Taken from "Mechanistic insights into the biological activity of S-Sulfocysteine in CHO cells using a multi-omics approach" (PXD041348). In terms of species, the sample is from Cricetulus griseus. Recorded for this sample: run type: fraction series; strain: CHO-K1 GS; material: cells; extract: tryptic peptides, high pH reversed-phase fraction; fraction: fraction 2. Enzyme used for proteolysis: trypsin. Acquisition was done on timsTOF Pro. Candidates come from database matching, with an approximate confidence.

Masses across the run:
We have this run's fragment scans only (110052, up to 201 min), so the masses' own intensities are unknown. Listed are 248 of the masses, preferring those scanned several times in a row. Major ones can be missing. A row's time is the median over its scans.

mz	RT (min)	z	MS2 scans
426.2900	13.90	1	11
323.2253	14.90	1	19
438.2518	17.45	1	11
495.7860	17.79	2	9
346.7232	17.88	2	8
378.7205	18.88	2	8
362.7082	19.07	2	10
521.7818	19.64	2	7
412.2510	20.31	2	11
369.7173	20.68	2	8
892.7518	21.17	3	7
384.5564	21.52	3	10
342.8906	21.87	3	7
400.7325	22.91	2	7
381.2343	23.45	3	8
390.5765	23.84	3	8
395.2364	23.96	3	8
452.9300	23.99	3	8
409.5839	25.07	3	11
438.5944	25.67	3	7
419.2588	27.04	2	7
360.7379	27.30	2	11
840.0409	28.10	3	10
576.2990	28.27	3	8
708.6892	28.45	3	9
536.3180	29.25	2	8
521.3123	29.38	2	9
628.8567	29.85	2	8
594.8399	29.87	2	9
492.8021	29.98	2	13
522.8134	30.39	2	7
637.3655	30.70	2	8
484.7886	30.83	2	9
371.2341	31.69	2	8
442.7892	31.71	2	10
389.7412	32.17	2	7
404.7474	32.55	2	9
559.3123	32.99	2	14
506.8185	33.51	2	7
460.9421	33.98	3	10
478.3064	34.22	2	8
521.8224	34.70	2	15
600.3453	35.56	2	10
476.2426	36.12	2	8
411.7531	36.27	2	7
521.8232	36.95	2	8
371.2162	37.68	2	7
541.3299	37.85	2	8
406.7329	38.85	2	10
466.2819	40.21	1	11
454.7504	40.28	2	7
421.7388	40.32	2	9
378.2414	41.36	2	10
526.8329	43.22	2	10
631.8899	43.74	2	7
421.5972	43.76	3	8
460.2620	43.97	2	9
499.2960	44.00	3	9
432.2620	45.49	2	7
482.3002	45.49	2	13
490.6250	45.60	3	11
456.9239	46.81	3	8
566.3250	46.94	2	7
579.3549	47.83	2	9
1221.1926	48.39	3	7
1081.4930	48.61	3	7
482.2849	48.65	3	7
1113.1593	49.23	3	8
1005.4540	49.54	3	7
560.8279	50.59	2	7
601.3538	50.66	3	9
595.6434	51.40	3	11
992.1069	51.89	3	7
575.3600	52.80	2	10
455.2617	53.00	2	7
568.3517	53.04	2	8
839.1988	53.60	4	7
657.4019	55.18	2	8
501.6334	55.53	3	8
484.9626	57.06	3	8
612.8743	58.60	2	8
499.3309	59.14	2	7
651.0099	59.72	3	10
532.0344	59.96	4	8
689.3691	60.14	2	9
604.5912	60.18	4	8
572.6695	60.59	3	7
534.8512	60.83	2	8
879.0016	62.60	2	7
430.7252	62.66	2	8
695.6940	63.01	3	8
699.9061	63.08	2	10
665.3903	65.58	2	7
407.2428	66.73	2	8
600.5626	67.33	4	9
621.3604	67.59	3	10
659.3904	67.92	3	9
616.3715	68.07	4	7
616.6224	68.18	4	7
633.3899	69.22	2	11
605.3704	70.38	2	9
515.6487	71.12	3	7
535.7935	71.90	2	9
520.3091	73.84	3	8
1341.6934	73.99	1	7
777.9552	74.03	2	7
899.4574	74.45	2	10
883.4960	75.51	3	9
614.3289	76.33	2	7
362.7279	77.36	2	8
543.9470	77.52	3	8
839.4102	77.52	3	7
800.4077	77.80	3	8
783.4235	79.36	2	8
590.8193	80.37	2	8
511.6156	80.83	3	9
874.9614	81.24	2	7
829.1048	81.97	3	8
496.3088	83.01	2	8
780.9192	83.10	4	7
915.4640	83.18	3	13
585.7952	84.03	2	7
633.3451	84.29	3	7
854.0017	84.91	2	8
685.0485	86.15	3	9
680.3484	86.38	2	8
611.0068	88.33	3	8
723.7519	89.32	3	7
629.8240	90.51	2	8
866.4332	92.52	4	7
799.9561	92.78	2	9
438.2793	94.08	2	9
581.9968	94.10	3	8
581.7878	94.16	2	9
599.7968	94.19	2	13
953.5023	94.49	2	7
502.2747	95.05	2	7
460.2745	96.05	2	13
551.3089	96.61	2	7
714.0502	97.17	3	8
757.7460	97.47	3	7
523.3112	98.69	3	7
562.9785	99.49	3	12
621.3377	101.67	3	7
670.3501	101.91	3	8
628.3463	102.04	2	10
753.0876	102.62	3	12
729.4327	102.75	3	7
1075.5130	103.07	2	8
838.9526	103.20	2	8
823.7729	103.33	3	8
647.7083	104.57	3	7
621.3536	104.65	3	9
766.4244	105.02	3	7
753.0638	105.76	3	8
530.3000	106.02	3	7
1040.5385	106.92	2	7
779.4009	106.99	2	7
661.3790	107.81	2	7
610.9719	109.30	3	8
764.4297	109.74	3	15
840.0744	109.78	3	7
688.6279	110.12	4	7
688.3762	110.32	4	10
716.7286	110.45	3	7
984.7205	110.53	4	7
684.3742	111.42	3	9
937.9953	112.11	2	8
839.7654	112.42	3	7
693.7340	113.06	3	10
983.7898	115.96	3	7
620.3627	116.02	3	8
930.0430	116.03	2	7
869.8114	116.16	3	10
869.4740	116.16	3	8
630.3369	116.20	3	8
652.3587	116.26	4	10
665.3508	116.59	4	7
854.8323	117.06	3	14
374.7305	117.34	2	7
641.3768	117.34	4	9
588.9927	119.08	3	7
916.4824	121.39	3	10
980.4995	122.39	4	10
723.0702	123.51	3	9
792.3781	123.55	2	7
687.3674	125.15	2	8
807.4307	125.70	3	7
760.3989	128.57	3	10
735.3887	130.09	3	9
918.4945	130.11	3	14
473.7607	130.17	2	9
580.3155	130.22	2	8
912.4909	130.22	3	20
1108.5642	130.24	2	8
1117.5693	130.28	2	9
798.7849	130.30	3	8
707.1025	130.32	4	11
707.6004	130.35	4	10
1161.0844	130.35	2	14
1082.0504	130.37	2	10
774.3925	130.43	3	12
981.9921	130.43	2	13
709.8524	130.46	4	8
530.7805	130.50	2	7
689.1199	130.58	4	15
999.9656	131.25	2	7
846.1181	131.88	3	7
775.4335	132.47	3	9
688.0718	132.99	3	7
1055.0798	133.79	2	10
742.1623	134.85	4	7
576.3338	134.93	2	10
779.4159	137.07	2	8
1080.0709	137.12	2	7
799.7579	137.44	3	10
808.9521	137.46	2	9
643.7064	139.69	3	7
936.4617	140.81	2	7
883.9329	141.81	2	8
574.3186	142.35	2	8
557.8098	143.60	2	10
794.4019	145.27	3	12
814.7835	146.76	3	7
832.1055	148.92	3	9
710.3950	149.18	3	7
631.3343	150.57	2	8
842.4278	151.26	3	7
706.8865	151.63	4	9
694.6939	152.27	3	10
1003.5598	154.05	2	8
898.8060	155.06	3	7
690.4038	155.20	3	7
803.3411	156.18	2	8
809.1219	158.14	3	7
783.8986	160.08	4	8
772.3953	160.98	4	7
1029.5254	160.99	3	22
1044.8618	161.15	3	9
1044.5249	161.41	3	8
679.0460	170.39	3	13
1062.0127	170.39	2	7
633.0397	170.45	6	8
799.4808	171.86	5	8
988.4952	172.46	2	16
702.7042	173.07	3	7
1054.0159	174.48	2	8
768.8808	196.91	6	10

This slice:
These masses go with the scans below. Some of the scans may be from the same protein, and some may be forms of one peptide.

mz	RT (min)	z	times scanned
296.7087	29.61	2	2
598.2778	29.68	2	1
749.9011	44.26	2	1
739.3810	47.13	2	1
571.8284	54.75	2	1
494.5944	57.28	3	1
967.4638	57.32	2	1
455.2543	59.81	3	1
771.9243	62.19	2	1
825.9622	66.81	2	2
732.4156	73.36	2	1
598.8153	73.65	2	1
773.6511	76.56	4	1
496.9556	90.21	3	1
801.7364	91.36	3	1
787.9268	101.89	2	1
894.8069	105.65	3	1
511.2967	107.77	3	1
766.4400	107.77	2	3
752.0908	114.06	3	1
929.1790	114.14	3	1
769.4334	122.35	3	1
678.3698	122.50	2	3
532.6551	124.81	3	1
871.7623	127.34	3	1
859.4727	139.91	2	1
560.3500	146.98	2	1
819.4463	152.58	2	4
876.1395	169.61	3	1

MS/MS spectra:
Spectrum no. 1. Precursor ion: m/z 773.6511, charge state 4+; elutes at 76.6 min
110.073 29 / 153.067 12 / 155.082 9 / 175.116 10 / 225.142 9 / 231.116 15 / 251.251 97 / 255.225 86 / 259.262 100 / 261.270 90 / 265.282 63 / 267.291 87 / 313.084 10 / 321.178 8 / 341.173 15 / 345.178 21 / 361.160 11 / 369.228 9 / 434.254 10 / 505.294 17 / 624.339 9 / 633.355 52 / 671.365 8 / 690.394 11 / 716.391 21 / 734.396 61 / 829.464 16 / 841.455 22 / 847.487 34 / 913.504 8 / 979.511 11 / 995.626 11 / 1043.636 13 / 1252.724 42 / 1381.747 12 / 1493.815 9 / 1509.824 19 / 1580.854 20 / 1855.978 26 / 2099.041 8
What it could be:
- (+304.21)-EAQTLQC(+57.02)TSSTAQEPC(+57.02)PPK(+304.21)PPR: 99%
What each peak is: y1 175.116, y3 369.228, b1 434.254, b2 505.294, b3 633.355, b4-H2O 716.391, b4 734.396, b5-H2O 829.464, y12 2+ 841.455, b5 847.487, y6 995.626, y8 1252.724, y9 1381.747, y10 1509.824, y11 1580.854, y14 1855.978, y16-H2O 2099.041

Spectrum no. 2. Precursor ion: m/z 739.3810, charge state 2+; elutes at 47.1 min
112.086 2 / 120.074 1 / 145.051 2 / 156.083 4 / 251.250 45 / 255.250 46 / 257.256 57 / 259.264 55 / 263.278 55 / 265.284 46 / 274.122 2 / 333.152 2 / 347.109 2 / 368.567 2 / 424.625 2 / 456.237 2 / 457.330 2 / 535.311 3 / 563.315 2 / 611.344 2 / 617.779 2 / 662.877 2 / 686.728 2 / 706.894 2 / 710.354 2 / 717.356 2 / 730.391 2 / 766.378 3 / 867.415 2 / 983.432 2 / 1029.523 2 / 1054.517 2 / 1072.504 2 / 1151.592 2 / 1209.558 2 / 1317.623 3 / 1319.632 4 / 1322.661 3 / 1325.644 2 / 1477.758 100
What it could be:
- (+304.21)-TEC(+57.02)ATC(+57.02)K(+304.21): 90%
What each peak is: b2 535.311, y2 611.344, p-H2O 2+ 730.391, b4 766.378, b5 867.415, y6-H2O 1054.517, y6 1072.504, p 1477.758

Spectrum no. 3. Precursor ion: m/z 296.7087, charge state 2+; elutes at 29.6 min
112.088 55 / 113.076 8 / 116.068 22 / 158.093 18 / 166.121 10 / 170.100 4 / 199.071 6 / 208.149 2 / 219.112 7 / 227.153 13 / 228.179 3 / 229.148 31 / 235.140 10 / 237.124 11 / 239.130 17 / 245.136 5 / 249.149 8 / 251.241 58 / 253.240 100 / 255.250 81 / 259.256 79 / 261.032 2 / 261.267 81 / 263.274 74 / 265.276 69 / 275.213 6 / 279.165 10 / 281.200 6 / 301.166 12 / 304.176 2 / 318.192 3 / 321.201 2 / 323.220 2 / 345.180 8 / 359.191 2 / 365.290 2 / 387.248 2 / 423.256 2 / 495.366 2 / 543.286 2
What it could be: no confident match

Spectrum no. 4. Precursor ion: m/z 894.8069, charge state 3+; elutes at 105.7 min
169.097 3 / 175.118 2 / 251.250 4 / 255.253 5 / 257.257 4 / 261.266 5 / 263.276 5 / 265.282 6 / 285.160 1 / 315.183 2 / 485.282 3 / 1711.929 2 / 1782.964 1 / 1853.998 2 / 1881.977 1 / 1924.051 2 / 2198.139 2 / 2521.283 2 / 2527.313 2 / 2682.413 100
What it could be:
- (+304.21)-TALPDRPETAAAAAAAAAASDPAAAR: 60%
- none of these: 40%
What each peak is: y1 175.118, y5 485.282, b15 1711.929, b16 1782.964, b17 1853.998, b21 2198.139, p 2682.413

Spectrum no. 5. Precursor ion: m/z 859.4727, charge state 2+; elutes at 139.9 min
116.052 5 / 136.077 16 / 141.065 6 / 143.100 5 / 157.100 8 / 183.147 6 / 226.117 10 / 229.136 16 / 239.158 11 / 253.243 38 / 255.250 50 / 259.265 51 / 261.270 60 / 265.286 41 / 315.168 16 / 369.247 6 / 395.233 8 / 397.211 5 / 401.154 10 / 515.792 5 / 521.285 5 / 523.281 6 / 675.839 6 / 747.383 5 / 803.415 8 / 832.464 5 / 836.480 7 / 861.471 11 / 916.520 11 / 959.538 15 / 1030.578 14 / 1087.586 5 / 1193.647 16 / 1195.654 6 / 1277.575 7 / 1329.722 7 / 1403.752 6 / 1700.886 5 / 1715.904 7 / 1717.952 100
What it could be:
- (+304.21)-DTPELVAYPLPQA: 70%
- none of these: 30%
What each peak is: imm. Y 136.077, y3 315.168, b2 521.285, b4 747.383, b6 959.538, b7 1030.578, b8 1193.647, b10 1403.752

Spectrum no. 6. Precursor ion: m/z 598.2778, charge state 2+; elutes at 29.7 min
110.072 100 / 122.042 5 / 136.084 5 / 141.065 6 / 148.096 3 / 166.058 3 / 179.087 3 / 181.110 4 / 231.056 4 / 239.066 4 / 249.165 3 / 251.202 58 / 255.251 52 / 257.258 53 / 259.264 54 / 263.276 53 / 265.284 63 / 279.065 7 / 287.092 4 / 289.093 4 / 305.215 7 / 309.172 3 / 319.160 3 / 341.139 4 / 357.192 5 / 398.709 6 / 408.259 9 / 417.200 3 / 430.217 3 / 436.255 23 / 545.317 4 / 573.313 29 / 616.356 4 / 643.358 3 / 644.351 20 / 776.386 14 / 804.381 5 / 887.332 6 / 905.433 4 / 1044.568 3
What it could be:
- (+304.21)-MHAC(+57.02)TANS: 95%
What each peak is: imm. H 110.072, tag ion 305.215, a1 408.259, b1 436.255, a2 545.317, b2 573.313, a3 616.356, b3 644.351, a4 776.386, b4 804.381, b5 905.433

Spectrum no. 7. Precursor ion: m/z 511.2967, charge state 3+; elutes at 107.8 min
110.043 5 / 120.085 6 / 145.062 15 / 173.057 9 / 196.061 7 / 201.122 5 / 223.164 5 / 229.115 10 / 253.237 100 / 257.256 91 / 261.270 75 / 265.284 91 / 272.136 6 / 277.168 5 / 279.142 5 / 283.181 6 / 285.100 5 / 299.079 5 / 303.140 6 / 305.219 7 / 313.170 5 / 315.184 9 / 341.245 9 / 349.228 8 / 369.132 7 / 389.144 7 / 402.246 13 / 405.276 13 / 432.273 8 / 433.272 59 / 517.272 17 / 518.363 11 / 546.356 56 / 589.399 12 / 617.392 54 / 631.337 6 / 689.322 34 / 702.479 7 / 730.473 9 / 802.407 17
What it could be:
- (+304.21)-QLAIIGDDINR: 99%
What each peak is: y2-NH3 272.136, y3 402.246, a1 405.276, b1 433.272, y4 517.272, a2 518.363, b2 546.356, a3 589.399, b3 617.392, y6 689.322, a4 702.479, b4 730.473, y7 802.407

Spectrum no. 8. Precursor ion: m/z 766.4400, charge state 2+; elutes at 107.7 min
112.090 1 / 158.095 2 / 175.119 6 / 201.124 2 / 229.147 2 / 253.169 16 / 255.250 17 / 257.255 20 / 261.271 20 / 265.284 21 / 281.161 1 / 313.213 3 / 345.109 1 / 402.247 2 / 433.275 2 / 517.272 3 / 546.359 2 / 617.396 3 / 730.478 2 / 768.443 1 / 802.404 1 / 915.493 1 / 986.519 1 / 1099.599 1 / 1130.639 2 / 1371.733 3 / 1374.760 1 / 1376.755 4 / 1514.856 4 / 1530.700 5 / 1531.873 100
Same neutral mass as scan 7, at another charge and at about the same time. The peaks in common include scan 7's b1, b2, b3, b4, y3, y4 and y7.
What it could be:
- (+304.21)-QLAIIGDDINR: 90%
What each peak is: y1-NH3 158.095, y1 175.119, y3 402.247, b1 433.275, y4 517.272, b2 546.359, b3 617.396, b4 730.478, y7 802.404, y8 915.493, y9 986.519, y10 1099.599, b8 1130.639, p 1531.873

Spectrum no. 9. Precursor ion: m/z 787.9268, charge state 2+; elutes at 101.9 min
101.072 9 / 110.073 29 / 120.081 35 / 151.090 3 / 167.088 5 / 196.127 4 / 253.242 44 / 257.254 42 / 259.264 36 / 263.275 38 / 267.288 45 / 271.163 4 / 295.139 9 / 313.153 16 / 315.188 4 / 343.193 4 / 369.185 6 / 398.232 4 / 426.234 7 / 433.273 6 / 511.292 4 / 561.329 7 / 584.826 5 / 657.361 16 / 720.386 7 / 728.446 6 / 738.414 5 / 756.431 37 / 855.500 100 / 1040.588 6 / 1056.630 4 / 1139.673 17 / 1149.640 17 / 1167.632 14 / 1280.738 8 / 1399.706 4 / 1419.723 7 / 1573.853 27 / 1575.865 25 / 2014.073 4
What it could be:
- (+304.21)-QHSVVPSQIFE: 99%
What each peak is: imm. Q 101.072, imm. H 110.073, imm. F 120.081, int PSQ-H2O 295.139, int PSQ 313.153, int PSQI 426.234, b1 433.273, b7-H2O 2+ 511.292, b3 657.361, b4-H2O 738.414, b4 756.431, b5 855.500, b8-H2O 1149.640, b8 1167.632, b9 1280.738

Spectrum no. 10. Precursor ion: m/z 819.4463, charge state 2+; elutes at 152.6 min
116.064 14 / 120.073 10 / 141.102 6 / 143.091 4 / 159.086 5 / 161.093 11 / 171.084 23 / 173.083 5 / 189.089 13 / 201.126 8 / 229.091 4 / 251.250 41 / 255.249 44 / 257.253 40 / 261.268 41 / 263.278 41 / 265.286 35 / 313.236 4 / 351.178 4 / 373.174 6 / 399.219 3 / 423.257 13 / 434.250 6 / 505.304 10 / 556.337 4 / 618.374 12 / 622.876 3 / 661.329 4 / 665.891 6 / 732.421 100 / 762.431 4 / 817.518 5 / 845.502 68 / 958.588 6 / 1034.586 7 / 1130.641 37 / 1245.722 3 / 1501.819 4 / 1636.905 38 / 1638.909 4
What it could be:
- (+304.21)-EALNIIGDISTST: 99%
What each peak is: y2-H2O 189.089, int GDIS 373.174, b1 434.250, b2 505.304, b3 618.374, b4 732.421, b5 845.502, b6 958.588, b8 1130.641, b12-NH3 1501.819

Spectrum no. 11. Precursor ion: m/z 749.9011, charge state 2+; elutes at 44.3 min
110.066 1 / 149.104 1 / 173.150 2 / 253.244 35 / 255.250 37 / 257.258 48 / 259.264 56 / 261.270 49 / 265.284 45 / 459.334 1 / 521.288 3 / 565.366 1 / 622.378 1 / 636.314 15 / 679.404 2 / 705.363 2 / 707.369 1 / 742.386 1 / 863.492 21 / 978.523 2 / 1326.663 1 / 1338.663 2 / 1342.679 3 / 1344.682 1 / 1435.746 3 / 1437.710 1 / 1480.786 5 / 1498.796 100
What it could be:
- (+304.21)-TDDPSGGNK(+304.21): 85%
- none of these: 15%
What each peak is: b2 521.288, y2 565.366, y3 622.378, b3 636.314, y4 679.404, y6 863.492, y7 978.523, p 1498.796

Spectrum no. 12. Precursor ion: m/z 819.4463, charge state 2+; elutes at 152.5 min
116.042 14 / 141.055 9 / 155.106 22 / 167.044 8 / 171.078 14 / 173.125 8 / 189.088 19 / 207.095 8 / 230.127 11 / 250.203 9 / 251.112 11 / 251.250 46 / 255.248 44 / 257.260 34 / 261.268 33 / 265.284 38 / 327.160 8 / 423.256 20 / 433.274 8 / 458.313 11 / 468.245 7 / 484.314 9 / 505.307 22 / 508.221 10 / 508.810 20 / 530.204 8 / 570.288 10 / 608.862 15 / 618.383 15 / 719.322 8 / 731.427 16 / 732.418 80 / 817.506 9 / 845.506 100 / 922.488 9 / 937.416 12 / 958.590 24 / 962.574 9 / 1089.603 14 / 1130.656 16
Same precursor as scan 10 and at about the same time. Shared peaks include that scan's b3, b4, b5, b6 and b8.
What it could be:
- (+304.21)-EALNIIGDISTST: 99%
What each peak is: y2-H2O 189.088, y2 207.095, b3 618.383, b4 732.418, a5 817.506, b5 845.506, b6 958.590, b8 1130.656

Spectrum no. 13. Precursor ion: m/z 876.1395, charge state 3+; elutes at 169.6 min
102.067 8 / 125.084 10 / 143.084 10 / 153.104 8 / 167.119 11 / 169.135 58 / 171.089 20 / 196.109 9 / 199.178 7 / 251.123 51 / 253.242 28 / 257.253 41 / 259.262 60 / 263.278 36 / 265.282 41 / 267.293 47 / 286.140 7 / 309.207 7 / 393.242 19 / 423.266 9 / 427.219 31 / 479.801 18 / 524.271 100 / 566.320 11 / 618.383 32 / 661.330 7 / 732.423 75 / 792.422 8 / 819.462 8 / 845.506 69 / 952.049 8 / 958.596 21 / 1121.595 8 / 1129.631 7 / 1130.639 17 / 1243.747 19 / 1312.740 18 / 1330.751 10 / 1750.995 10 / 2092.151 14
Compared with scan 10, this peptide measures about 988.52 Da heavier. Shared peaks include scan 10's b3, b4, b5, b6 and b8.
What it could be:
- (+304.21)-EALNIIGDISTSTVSTPVPPPVD: 90%
What each peak is: int IGD 286.140, y4 427.219, y5 524.271, b3 618.383, b4 732.423, b5 845.506, b6 958.596, b8 1130.639, b10-H2O 1312.740, b10 1330.751

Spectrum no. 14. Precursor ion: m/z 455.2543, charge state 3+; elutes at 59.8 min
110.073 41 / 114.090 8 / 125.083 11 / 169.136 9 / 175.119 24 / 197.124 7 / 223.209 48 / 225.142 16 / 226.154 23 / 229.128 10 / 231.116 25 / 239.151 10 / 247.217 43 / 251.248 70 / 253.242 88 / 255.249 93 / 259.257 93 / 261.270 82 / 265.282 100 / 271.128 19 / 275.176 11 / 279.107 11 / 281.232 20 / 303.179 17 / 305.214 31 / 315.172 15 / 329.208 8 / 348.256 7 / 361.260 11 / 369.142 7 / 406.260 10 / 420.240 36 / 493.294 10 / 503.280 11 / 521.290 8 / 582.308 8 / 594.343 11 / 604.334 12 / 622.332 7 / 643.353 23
What it could be: no confident match

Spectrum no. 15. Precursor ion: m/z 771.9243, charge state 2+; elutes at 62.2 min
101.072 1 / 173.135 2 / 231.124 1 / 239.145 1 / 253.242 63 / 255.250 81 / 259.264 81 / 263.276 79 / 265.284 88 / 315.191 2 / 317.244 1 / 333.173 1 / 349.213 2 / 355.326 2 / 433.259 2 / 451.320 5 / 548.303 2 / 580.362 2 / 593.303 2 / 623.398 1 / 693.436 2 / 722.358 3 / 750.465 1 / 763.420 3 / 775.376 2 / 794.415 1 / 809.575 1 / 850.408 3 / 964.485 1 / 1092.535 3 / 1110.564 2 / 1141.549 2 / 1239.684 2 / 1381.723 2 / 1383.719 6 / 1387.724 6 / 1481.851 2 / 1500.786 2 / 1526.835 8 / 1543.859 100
What it could be:
- (+304.21)-QC(+57.02)EQLEK(+304.21): 80%
- none of these: 20%
What each peak is: imm. Q 101.072, y1 451.320, y2 580.362, b2 593.303, y3 693.436, b3 722.358, p-NH3 2+ 763.420, b4 850.408, b6 1092.535, y6 1110.564

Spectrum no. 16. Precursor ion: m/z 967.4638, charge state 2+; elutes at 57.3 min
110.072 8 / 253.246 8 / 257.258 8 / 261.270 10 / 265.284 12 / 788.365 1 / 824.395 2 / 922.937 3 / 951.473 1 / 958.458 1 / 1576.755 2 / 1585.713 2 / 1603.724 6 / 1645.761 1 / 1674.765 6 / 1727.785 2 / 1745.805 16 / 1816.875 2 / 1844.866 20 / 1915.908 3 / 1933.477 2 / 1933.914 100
What it could be:
- (+304.21)-TAC(+57.02)VSC(+57.02)PGQGGSHAAVA: 90%
What each peak is: imm. H 110.072, b16 2+ 922.937, y11 951.473, p-H2O 2+ 958.458, b13-H2O 1585.713, b13 1603.724, b14 1674.765, b15-H2O 1727.785, b15 1745.805, a16 1816.875, b16 1844.866, p 1933.914

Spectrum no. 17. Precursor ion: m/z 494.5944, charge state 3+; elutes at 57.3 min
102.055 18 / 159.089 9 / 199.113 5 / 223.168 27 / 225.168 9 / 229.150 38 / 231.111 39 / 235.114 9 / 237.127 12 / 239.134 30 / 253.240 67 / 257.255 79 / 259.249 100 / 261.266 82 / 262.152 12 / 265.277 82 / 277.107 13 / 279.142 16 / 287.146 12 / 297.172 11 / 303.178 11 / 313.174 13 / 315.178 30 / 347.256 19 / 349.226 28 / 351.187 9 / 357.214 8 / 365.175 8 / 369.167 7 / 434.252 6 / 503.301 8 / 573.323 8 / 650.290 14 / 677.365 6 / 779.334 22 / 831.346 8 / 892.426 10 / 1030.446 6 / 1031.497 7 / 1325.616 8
What it could be:
- (+304.21)-ERLELC(+57.02)DSR: 90%
What each peak is: imm. E 102.055, y2 262.152, b1 434.252, b2-NH3 573.323, y5 650.290, y6 779.334, y7 892.426, y8-NH3 1031.497

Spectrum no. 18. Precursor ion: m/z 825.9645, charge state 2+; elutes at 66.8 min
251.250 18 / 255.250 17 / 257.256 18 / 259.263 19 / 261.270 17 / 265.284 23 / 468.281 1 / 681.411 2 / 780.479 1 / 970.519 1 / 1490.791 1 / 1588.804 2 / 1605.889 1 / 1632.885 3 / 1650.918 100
What it could be:
- (+304.21)-YSSTQVTEK(+304.21): 90%
What each peak is: b1 468.281, y3 681.411, y4 780.479, b6 970.519, p 1650.918

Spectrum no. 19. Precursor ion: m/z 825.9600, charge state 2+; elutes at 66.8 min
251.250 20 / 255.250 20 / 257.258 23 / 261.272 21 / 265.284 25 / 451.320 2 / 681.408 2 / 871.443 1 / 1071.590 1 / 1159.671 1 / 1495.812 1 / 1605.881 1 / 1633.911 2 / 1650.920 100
What it could be:
- (+304.21)-YSSTQVTEK(+304.21): 90%
What each peak is: y1 451.320, y3 681.408, b5 871.443, p 1650.920

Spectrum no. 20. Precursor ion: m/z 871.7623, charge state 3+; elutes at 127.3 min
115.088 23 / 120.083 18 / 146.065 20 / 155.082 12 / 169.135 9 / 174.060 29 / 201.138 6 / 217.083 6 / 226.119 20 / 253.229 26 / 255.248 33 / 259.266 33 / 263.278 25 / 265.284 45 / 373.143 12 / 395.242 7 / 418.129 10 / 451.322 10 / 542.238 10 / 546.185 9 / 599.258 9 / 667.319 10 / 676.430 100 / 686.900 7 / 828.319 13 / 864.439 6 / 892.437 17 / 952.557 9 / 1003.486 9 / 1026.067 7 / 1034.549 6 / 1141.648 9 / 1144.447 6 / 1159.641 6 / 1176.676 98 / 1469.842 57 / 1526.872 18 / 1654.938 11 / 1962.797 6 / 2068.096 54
What it could be:
- (+42.01)-MDEQPQGMQGPPVPQFQPQK(+304.21): 99%
What each peak is: imm. F 120.083, a1 146.065, int GP 155.082, b1 174.060, int QP 226.119, b3 418.129, y1 451.322, int PQGMQ 542.238, b4 546.185, int PQGMQG 599.258, y3 676.430, y9 2+ 686.900, b7 828.319, y16 2+ 1034.549, b10 1144.447, y7-NH3 1159.641, y7 1176.676, y10 1469.842, y11 1526.872, y12 1654.938, y16 2068.096

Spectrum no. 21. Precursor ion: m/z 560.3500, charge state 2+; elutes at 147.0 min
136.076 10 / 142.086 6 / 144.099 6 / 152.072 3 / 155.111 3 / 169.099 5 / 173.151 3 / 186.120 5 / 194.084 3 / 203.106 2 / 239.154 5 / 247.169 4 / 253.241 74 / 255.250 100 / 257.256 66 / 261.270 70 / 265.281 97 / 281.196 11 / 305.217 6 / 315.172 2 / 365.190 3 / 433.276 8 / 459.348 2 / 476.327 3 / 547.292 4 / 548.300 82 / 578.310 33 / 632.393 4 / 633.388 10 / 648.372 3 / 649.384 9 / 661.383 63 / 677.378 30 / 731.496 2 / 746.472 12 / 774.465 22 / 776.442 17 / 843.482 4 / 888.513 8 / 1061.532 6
What it could be: no confident match

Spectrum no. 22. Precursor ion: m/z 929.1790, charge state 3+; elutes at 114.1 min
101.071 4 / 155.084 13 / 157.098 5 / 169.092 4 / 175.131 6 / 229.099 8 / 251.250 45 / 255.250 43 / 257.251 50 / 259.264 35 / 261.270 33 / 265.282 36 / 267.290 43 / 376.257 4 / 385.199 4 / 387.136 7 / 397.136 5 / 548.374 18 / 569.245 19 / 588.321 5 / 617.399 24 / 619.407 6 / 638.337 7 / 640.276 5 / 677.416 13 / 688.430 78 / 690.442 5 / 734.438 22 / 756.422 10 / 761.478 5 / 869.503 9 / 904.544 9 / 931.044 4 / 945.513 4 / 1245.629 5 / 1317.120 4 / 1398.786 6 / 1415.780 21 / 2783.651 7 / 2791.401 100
What it could be:
- (+304.21)-APDPAITESDSPGVGVAGVAAAPK(+304.21): 90%
What each peak is: b1 376.257, y2 548.374, b3 588.321, y3 619.407, y4 690.442, y14-NH3 2+ 734.438, b5 756.422, y5 761.478, b6 869.503

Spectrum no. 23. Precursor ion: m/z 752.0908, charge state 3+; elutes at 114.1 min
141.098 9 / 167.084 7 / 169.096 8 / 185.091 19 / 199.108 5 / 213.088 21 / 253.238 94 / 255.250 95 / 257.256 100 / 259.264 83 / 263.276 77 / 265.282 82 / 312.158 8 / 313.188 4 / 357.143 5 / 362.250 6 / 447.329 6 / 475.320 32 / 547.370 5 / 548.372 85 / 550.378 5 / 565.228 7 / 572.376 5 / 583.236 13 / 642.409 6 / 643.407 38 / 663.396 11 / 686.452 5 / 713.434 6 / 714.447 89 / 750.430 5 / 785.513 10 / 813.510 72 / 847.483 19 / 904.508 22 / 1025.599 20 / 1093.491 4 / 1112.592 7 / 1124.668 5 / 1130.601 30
What it could be:
- (+304.21)-GLPAAVPDVPEGPSDPK(+304.21): 99%
What each peak is: int VPD 312.158, int GPSD 357.143, a2 447.329, b2 475.320, y2 548.372, b3 572.376, int PEGPSD 583.236, b4 643.407, y3 663.396, a5 686.452, b5 714.447, y4 750.430, b6 813.510, y5 847.483, y6 904.508, b8 1025.599, y8-H2O 1112.592, b9 1124.668, y8 1130.601

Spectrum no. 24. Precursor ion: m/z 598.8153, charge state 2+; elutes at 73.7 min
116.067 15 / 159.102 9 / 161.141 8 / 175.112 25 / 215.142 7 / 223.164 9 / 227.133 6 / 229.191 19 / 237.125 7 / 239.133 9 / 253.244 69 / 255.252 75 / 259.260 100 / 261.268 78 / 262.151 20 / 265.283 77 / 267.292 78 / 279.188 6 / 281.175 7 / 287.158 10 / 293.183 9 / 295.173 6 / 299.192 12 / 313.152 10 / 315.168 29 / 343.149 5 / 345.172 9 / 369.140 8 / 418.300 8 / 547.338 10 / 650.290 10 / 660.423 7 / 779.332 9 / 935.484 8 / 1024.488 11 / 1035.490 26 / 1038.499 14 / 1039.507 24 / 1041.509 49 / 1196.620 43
Against scan 17, this peptide measures about 285.15 Da lighter. Recurring here: scan 17's y2, y5 and y6.
What it could be:
- (+304.21)-LELC(+57.02)DSR: 90%
What each peak is: y2 262.151, b1 418.300, b2 547.338, y5 650.290, b3 660.423, y6 779.332, b5 935.484, p 1196.620

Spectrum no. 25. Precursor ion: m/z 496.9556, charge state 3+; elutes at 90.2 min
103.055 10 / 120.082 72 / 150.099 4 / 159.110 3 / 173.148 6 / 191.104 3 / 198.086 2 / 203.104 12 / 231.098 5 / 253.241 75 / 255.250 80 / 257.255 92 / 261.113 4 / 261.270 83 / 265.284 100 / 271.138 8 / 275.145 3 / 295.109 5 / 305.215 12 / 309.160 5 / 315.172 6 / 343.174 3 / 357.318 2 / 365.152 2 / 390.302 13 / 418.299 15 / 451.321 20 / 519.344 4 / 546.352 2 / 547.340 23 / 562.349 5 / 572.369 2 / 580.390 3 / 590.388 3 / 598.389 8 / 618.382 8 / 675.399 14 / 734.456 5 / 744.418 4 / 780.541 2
What it could be:
- (+304.21)-IEAGSEFK(+304.21): 99%
What each peak is: imm. F 120.082, tag ion 305.215, a1 390.302, b1 418.299, y1 451.321, a2 519.344, b2 547.340, a3 590.388, y2 598.389, b3 618.382, b4 675.399, b5-H2O 744.418

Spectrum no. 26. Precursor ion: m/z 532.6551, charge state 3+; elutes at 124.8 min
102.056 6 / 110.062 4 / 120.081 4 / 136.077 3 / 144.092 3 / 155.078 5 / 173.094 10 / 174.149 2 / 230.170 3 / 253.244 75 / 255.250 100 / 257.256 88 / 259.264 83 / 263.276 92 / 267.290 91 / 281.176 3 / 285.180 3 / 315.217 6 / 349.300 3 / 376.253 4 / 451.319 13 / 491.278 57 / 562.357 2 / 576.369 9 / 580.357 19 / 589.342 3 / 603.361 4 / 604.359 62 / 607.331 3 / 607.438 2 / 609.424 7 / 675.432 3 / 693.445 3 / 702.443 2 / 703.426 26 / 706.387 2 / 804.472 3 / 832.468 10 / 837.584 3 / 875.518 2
What it could be:
- (+304.21)-ADLVEALEK(+304.21): 99%
What each peak is: imm. E 102.056, b1 376.253, y1 451.319, b2 491.278, y2-H2O 562.357, a3 576.369, y2 580.357, b3 604.359, y3-H2O 675.432, y3 693.445, b4 703.426, a5 804.472, b5 832.468, y5-H2O 875.518

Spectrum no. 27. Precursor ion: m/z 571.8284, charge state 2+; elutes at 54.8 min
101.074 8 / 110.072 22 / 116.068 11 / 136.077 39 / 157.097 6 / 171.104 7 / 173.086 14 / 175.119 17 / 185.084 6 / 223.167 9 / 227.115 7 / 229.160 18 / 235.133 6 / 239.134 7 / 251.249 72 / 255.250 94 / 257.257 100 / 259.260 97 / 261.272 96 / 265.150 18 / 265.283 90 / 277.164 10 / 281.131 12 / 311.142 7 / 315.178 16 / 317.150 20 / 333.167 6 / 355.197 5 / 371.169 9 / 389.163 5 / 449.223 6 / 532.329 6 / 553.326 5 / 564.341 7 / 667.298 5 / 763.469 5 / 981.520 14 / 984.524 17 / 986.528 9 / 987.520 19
What it could be: unassigned

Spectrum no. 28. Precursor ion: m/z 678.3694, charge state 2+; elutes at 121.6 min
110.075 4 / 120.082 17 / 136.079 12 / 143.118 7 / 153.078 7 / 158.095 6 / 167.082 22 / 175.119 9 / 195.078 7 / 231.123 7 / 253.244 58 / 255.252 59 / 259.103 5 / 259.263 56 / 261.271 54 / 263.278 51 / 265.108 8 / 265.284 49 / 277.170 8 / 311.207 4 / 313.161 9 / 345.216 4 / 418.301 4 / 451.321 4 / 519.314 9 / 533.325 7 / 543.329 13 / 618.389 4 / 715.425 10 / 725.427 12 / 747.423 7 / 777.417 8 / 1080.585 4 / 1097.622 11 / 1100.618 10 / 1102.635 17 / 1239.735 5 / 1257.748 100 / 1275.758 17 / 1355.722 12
What it could be: no reliable match

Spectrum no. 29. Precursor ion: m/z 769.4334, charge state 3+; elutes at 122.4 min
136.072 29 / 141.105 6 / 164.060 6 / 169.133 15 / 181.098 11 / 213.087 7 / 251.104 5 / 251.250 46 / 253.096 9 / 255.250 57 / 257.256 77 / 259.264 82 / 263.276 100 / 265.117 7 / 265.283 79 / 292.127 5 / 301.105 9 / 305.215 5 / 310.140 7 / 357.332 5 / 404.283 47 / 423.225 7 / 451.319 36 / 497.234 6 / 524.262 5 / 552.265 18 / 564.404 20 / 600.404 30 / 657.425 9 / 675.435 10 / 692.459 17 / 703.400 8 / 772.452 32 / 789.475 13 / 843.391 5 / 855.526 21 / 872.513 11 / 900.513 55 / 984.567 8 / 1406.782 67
What it could be:
- (+304.21)-VPVGDQPPDIEYQIK(+304.21): 99%
What each peak is: tag ion 305.215, int PPD 310.140, b1 404.283, int PPDI 423.225, y1 451.319, int PVGDQ 497.234, int PPDIE 552.265, y2 564.404, b3 600.404, b4 657.425, y3-NH3 675.435, y3 692.459, b5 772.452, y4 855.526, a6 872.513, b6 900.513, y5 984.567, y9 1406.782

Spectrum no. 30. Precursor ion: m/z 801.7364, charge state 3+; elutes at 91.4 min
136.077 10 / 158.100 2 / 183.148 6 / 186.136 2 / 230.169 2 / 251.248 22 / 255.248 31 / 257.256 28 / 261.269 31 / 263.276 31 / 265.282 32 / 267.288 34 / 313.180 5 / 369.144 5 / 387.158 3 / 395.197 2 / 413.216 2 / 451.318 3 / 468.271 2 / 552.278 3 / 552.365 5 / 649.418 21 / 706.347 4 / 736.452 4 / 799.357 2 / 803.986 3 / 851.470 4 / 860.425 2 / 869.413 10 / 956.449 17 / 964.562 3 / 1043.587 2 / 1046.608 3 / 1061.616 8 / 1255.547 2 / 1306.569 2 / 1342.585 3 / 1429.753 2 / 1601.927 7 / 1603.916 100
What it could be:
- (+304.21)-C(+57.02)SPGYSPSDSPLDSPTK(+304.21): 99%
What each peak is: imm. Y 136.077, y1 451.318, b2 552.278, y2 552.365, y3 649.418, b4 706.347, y4 736.452, y5 851.470, b5 869.413, b6 956.449, y6 964.562, y7-H2O 1043.587, y7 1061.616, b9 1255.547, b10 1342.585, y11-H2O 1429.753

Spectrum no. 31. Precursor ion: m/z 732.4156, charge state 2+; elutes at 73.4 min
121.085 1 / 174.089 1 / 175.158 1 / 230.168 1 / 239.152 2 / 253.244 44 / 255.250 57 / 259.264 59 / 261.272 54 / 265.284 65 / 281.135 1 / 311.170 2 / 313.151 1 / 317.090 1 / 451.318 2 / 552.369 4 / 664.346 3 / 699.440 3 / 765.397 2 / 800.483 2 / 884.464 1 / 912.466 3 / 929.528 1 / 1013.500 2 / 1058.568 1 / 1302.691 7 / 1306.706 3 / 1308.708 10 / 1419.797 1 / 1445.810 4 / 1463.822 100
What it could be:
- (+304.21)-TEETFTK(+304.21): 90%
What each peak is: y1 451.318, y2 552.369, b3 664.346, y3 699.440, b4 765.397, y4 800.483, a5 884.464, b5 912.466, y5 929.528, b6 1013.500, y6 1058.568, p 1463.822

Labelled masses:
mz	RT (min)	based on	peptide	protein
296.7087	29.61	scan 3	no label	-
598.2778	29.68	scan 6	(+304.21)-MHAC(+57.02)TANS	Nek7
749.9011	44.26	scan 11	(+304.21)-TDDPSGGNK(+304.21)	Hnrnpll
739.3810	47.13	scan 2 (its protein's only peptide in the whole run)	(+304.21)-TEC(+57.02)ATC(+57.02)K(+304.21)	Phf14 (rests on one peptide)
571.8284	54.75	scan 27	no label	-
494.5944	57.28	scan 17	(+304.21)-ERLELC(+57.02)DSR	Cytochrome b-c1 complex subunit 6 (A0A3L7I4Y0)
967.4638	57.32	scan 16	(+304.21)-TAC(+57.02)VSC(+57.02)PGQGGSHAAVA	Daglb
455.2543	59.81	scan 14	no label	-
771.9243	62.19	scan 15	(+304.21)-QC(+57.02)EQLEK(+304.21) (uncertain)	Cytochrome b-c1 complex subunit 6 (A0A3L7I4Y0), if the peptide is right
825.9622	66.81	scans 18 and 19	(+304.21)-YSSTQVTEK(+304.21)	Bcap29
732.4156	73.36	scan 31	(+304.21)-TEETFTK(+304.21)	Hnrnpll
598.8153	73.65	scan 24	(+304.21)-LELC(+57.02)DSR	Cytochrome b-c1 complex subunit 6 (A0A3L7I4Y0)
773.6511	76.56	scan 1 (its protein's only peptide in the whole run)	(+304.21)-EAQTLQC(+57.02)TSSTAQEPC(+57.02)PPK(+304.21)PPR	C2cd2 (rests on one peptide)
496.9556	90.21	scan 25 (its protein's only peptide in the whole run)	(+304.21)-IEAGSEFK(+304.21)	non-specific serine/threonine protein kinase (G3HSL3) (rests on one peptide)
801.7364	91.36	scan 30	(+304.21)-C(+57.02)SPGYSPSDSPLDSPTK(+304.21)	Daglb
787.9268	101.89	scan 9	(+304.21)-QHSVVPSQIFE	Hnrnpll
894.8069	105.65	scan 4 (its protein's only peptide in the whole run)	(+304.21)-TALPDRPETAAAAAAAAAASDPAAAR (uncertain)	N-alpha-acetyltransferase 30 (A0A8C2LNY8), if the peptide is right (rests on one peptide)
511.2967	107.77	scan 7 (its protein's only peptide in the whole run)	(+304.21)-QLAIIGDDINR	Bak1 (rests on one peptide)
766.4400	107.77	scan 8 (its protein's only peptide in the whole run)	(+304.21)-QLAIIGDDINR	Bak1 (rests on one peptide)
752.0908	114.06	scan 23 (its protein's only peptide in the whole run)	(+304.21)-GLPAAVPDVPEGPSDPK(+304.21)	Magee1 (rests on one peptide)
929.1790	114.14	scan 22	(+304.21)-APDPAITESDSPGVGVAGVAAAPK(+304.21)	Abl2
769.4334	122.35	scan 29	(+304.21)-VPVGDQPPDIEYQIK(+304.21)	Dnm2
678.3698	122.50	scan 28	no label	-
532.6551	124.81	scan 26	(+304.21)-ADLVEALEK(+304.21)	Hnrnpll
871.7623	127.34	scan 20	(+42.01)-MDEQPQGMQGPPVPQFQPQK(+304.21)	Nek7
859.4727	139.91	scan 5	(+304.21)-DTPELVAYPLPQA (uncertain)	Hnrnpll, if the peptide is right
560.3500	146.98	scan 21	no label	-
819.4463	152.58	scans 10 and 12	(+304.21)-EALNIIGDISTST	Dnm2
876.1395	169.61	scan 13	(+304.21)-EALNIIGDISTSTVSTPVPPPVD	Dnm2

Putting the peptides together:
- Scans 6 and 20: 2 peptides of NEK6-subfamily protein kinase (Nek7, A0A9J7G443). These scans cover residues 1-20 and 313-320 of its 320 residues.
- Scans 9, 11, 26 and 31: 4 peptides of Heterogeneous nuclear ribonucleoprotein L-like isoform X3 (Hnrnpll, A0A9J7GE43). These scans cover residues 147-155, 216-224, 466-476 and 523-529 of its 599 residues. Scan 5 may belong here too.
- Scans 10, 12, 13 and 29: 3 peptides of Dynamin-2 (Dnm2, A0A8C2M6W4). These scans cover residues 143-157 and 732-754 of its 871 residues.
- Scans 16 and 30: 2 peptides of Diacylglycerol lipase-beta (Daglb, A0A8C2MEG3). These scans cover residues 569-585 and 655-671 of its 671 residues.
- Scans 17 and 24: 2 peptides of Cytochrome b-c1 complex subunit 6 (LOC100771461, A0A3L7I4Y0). These scans cover residues 47-55 of its 90 residues. Scan 15 may belong here too.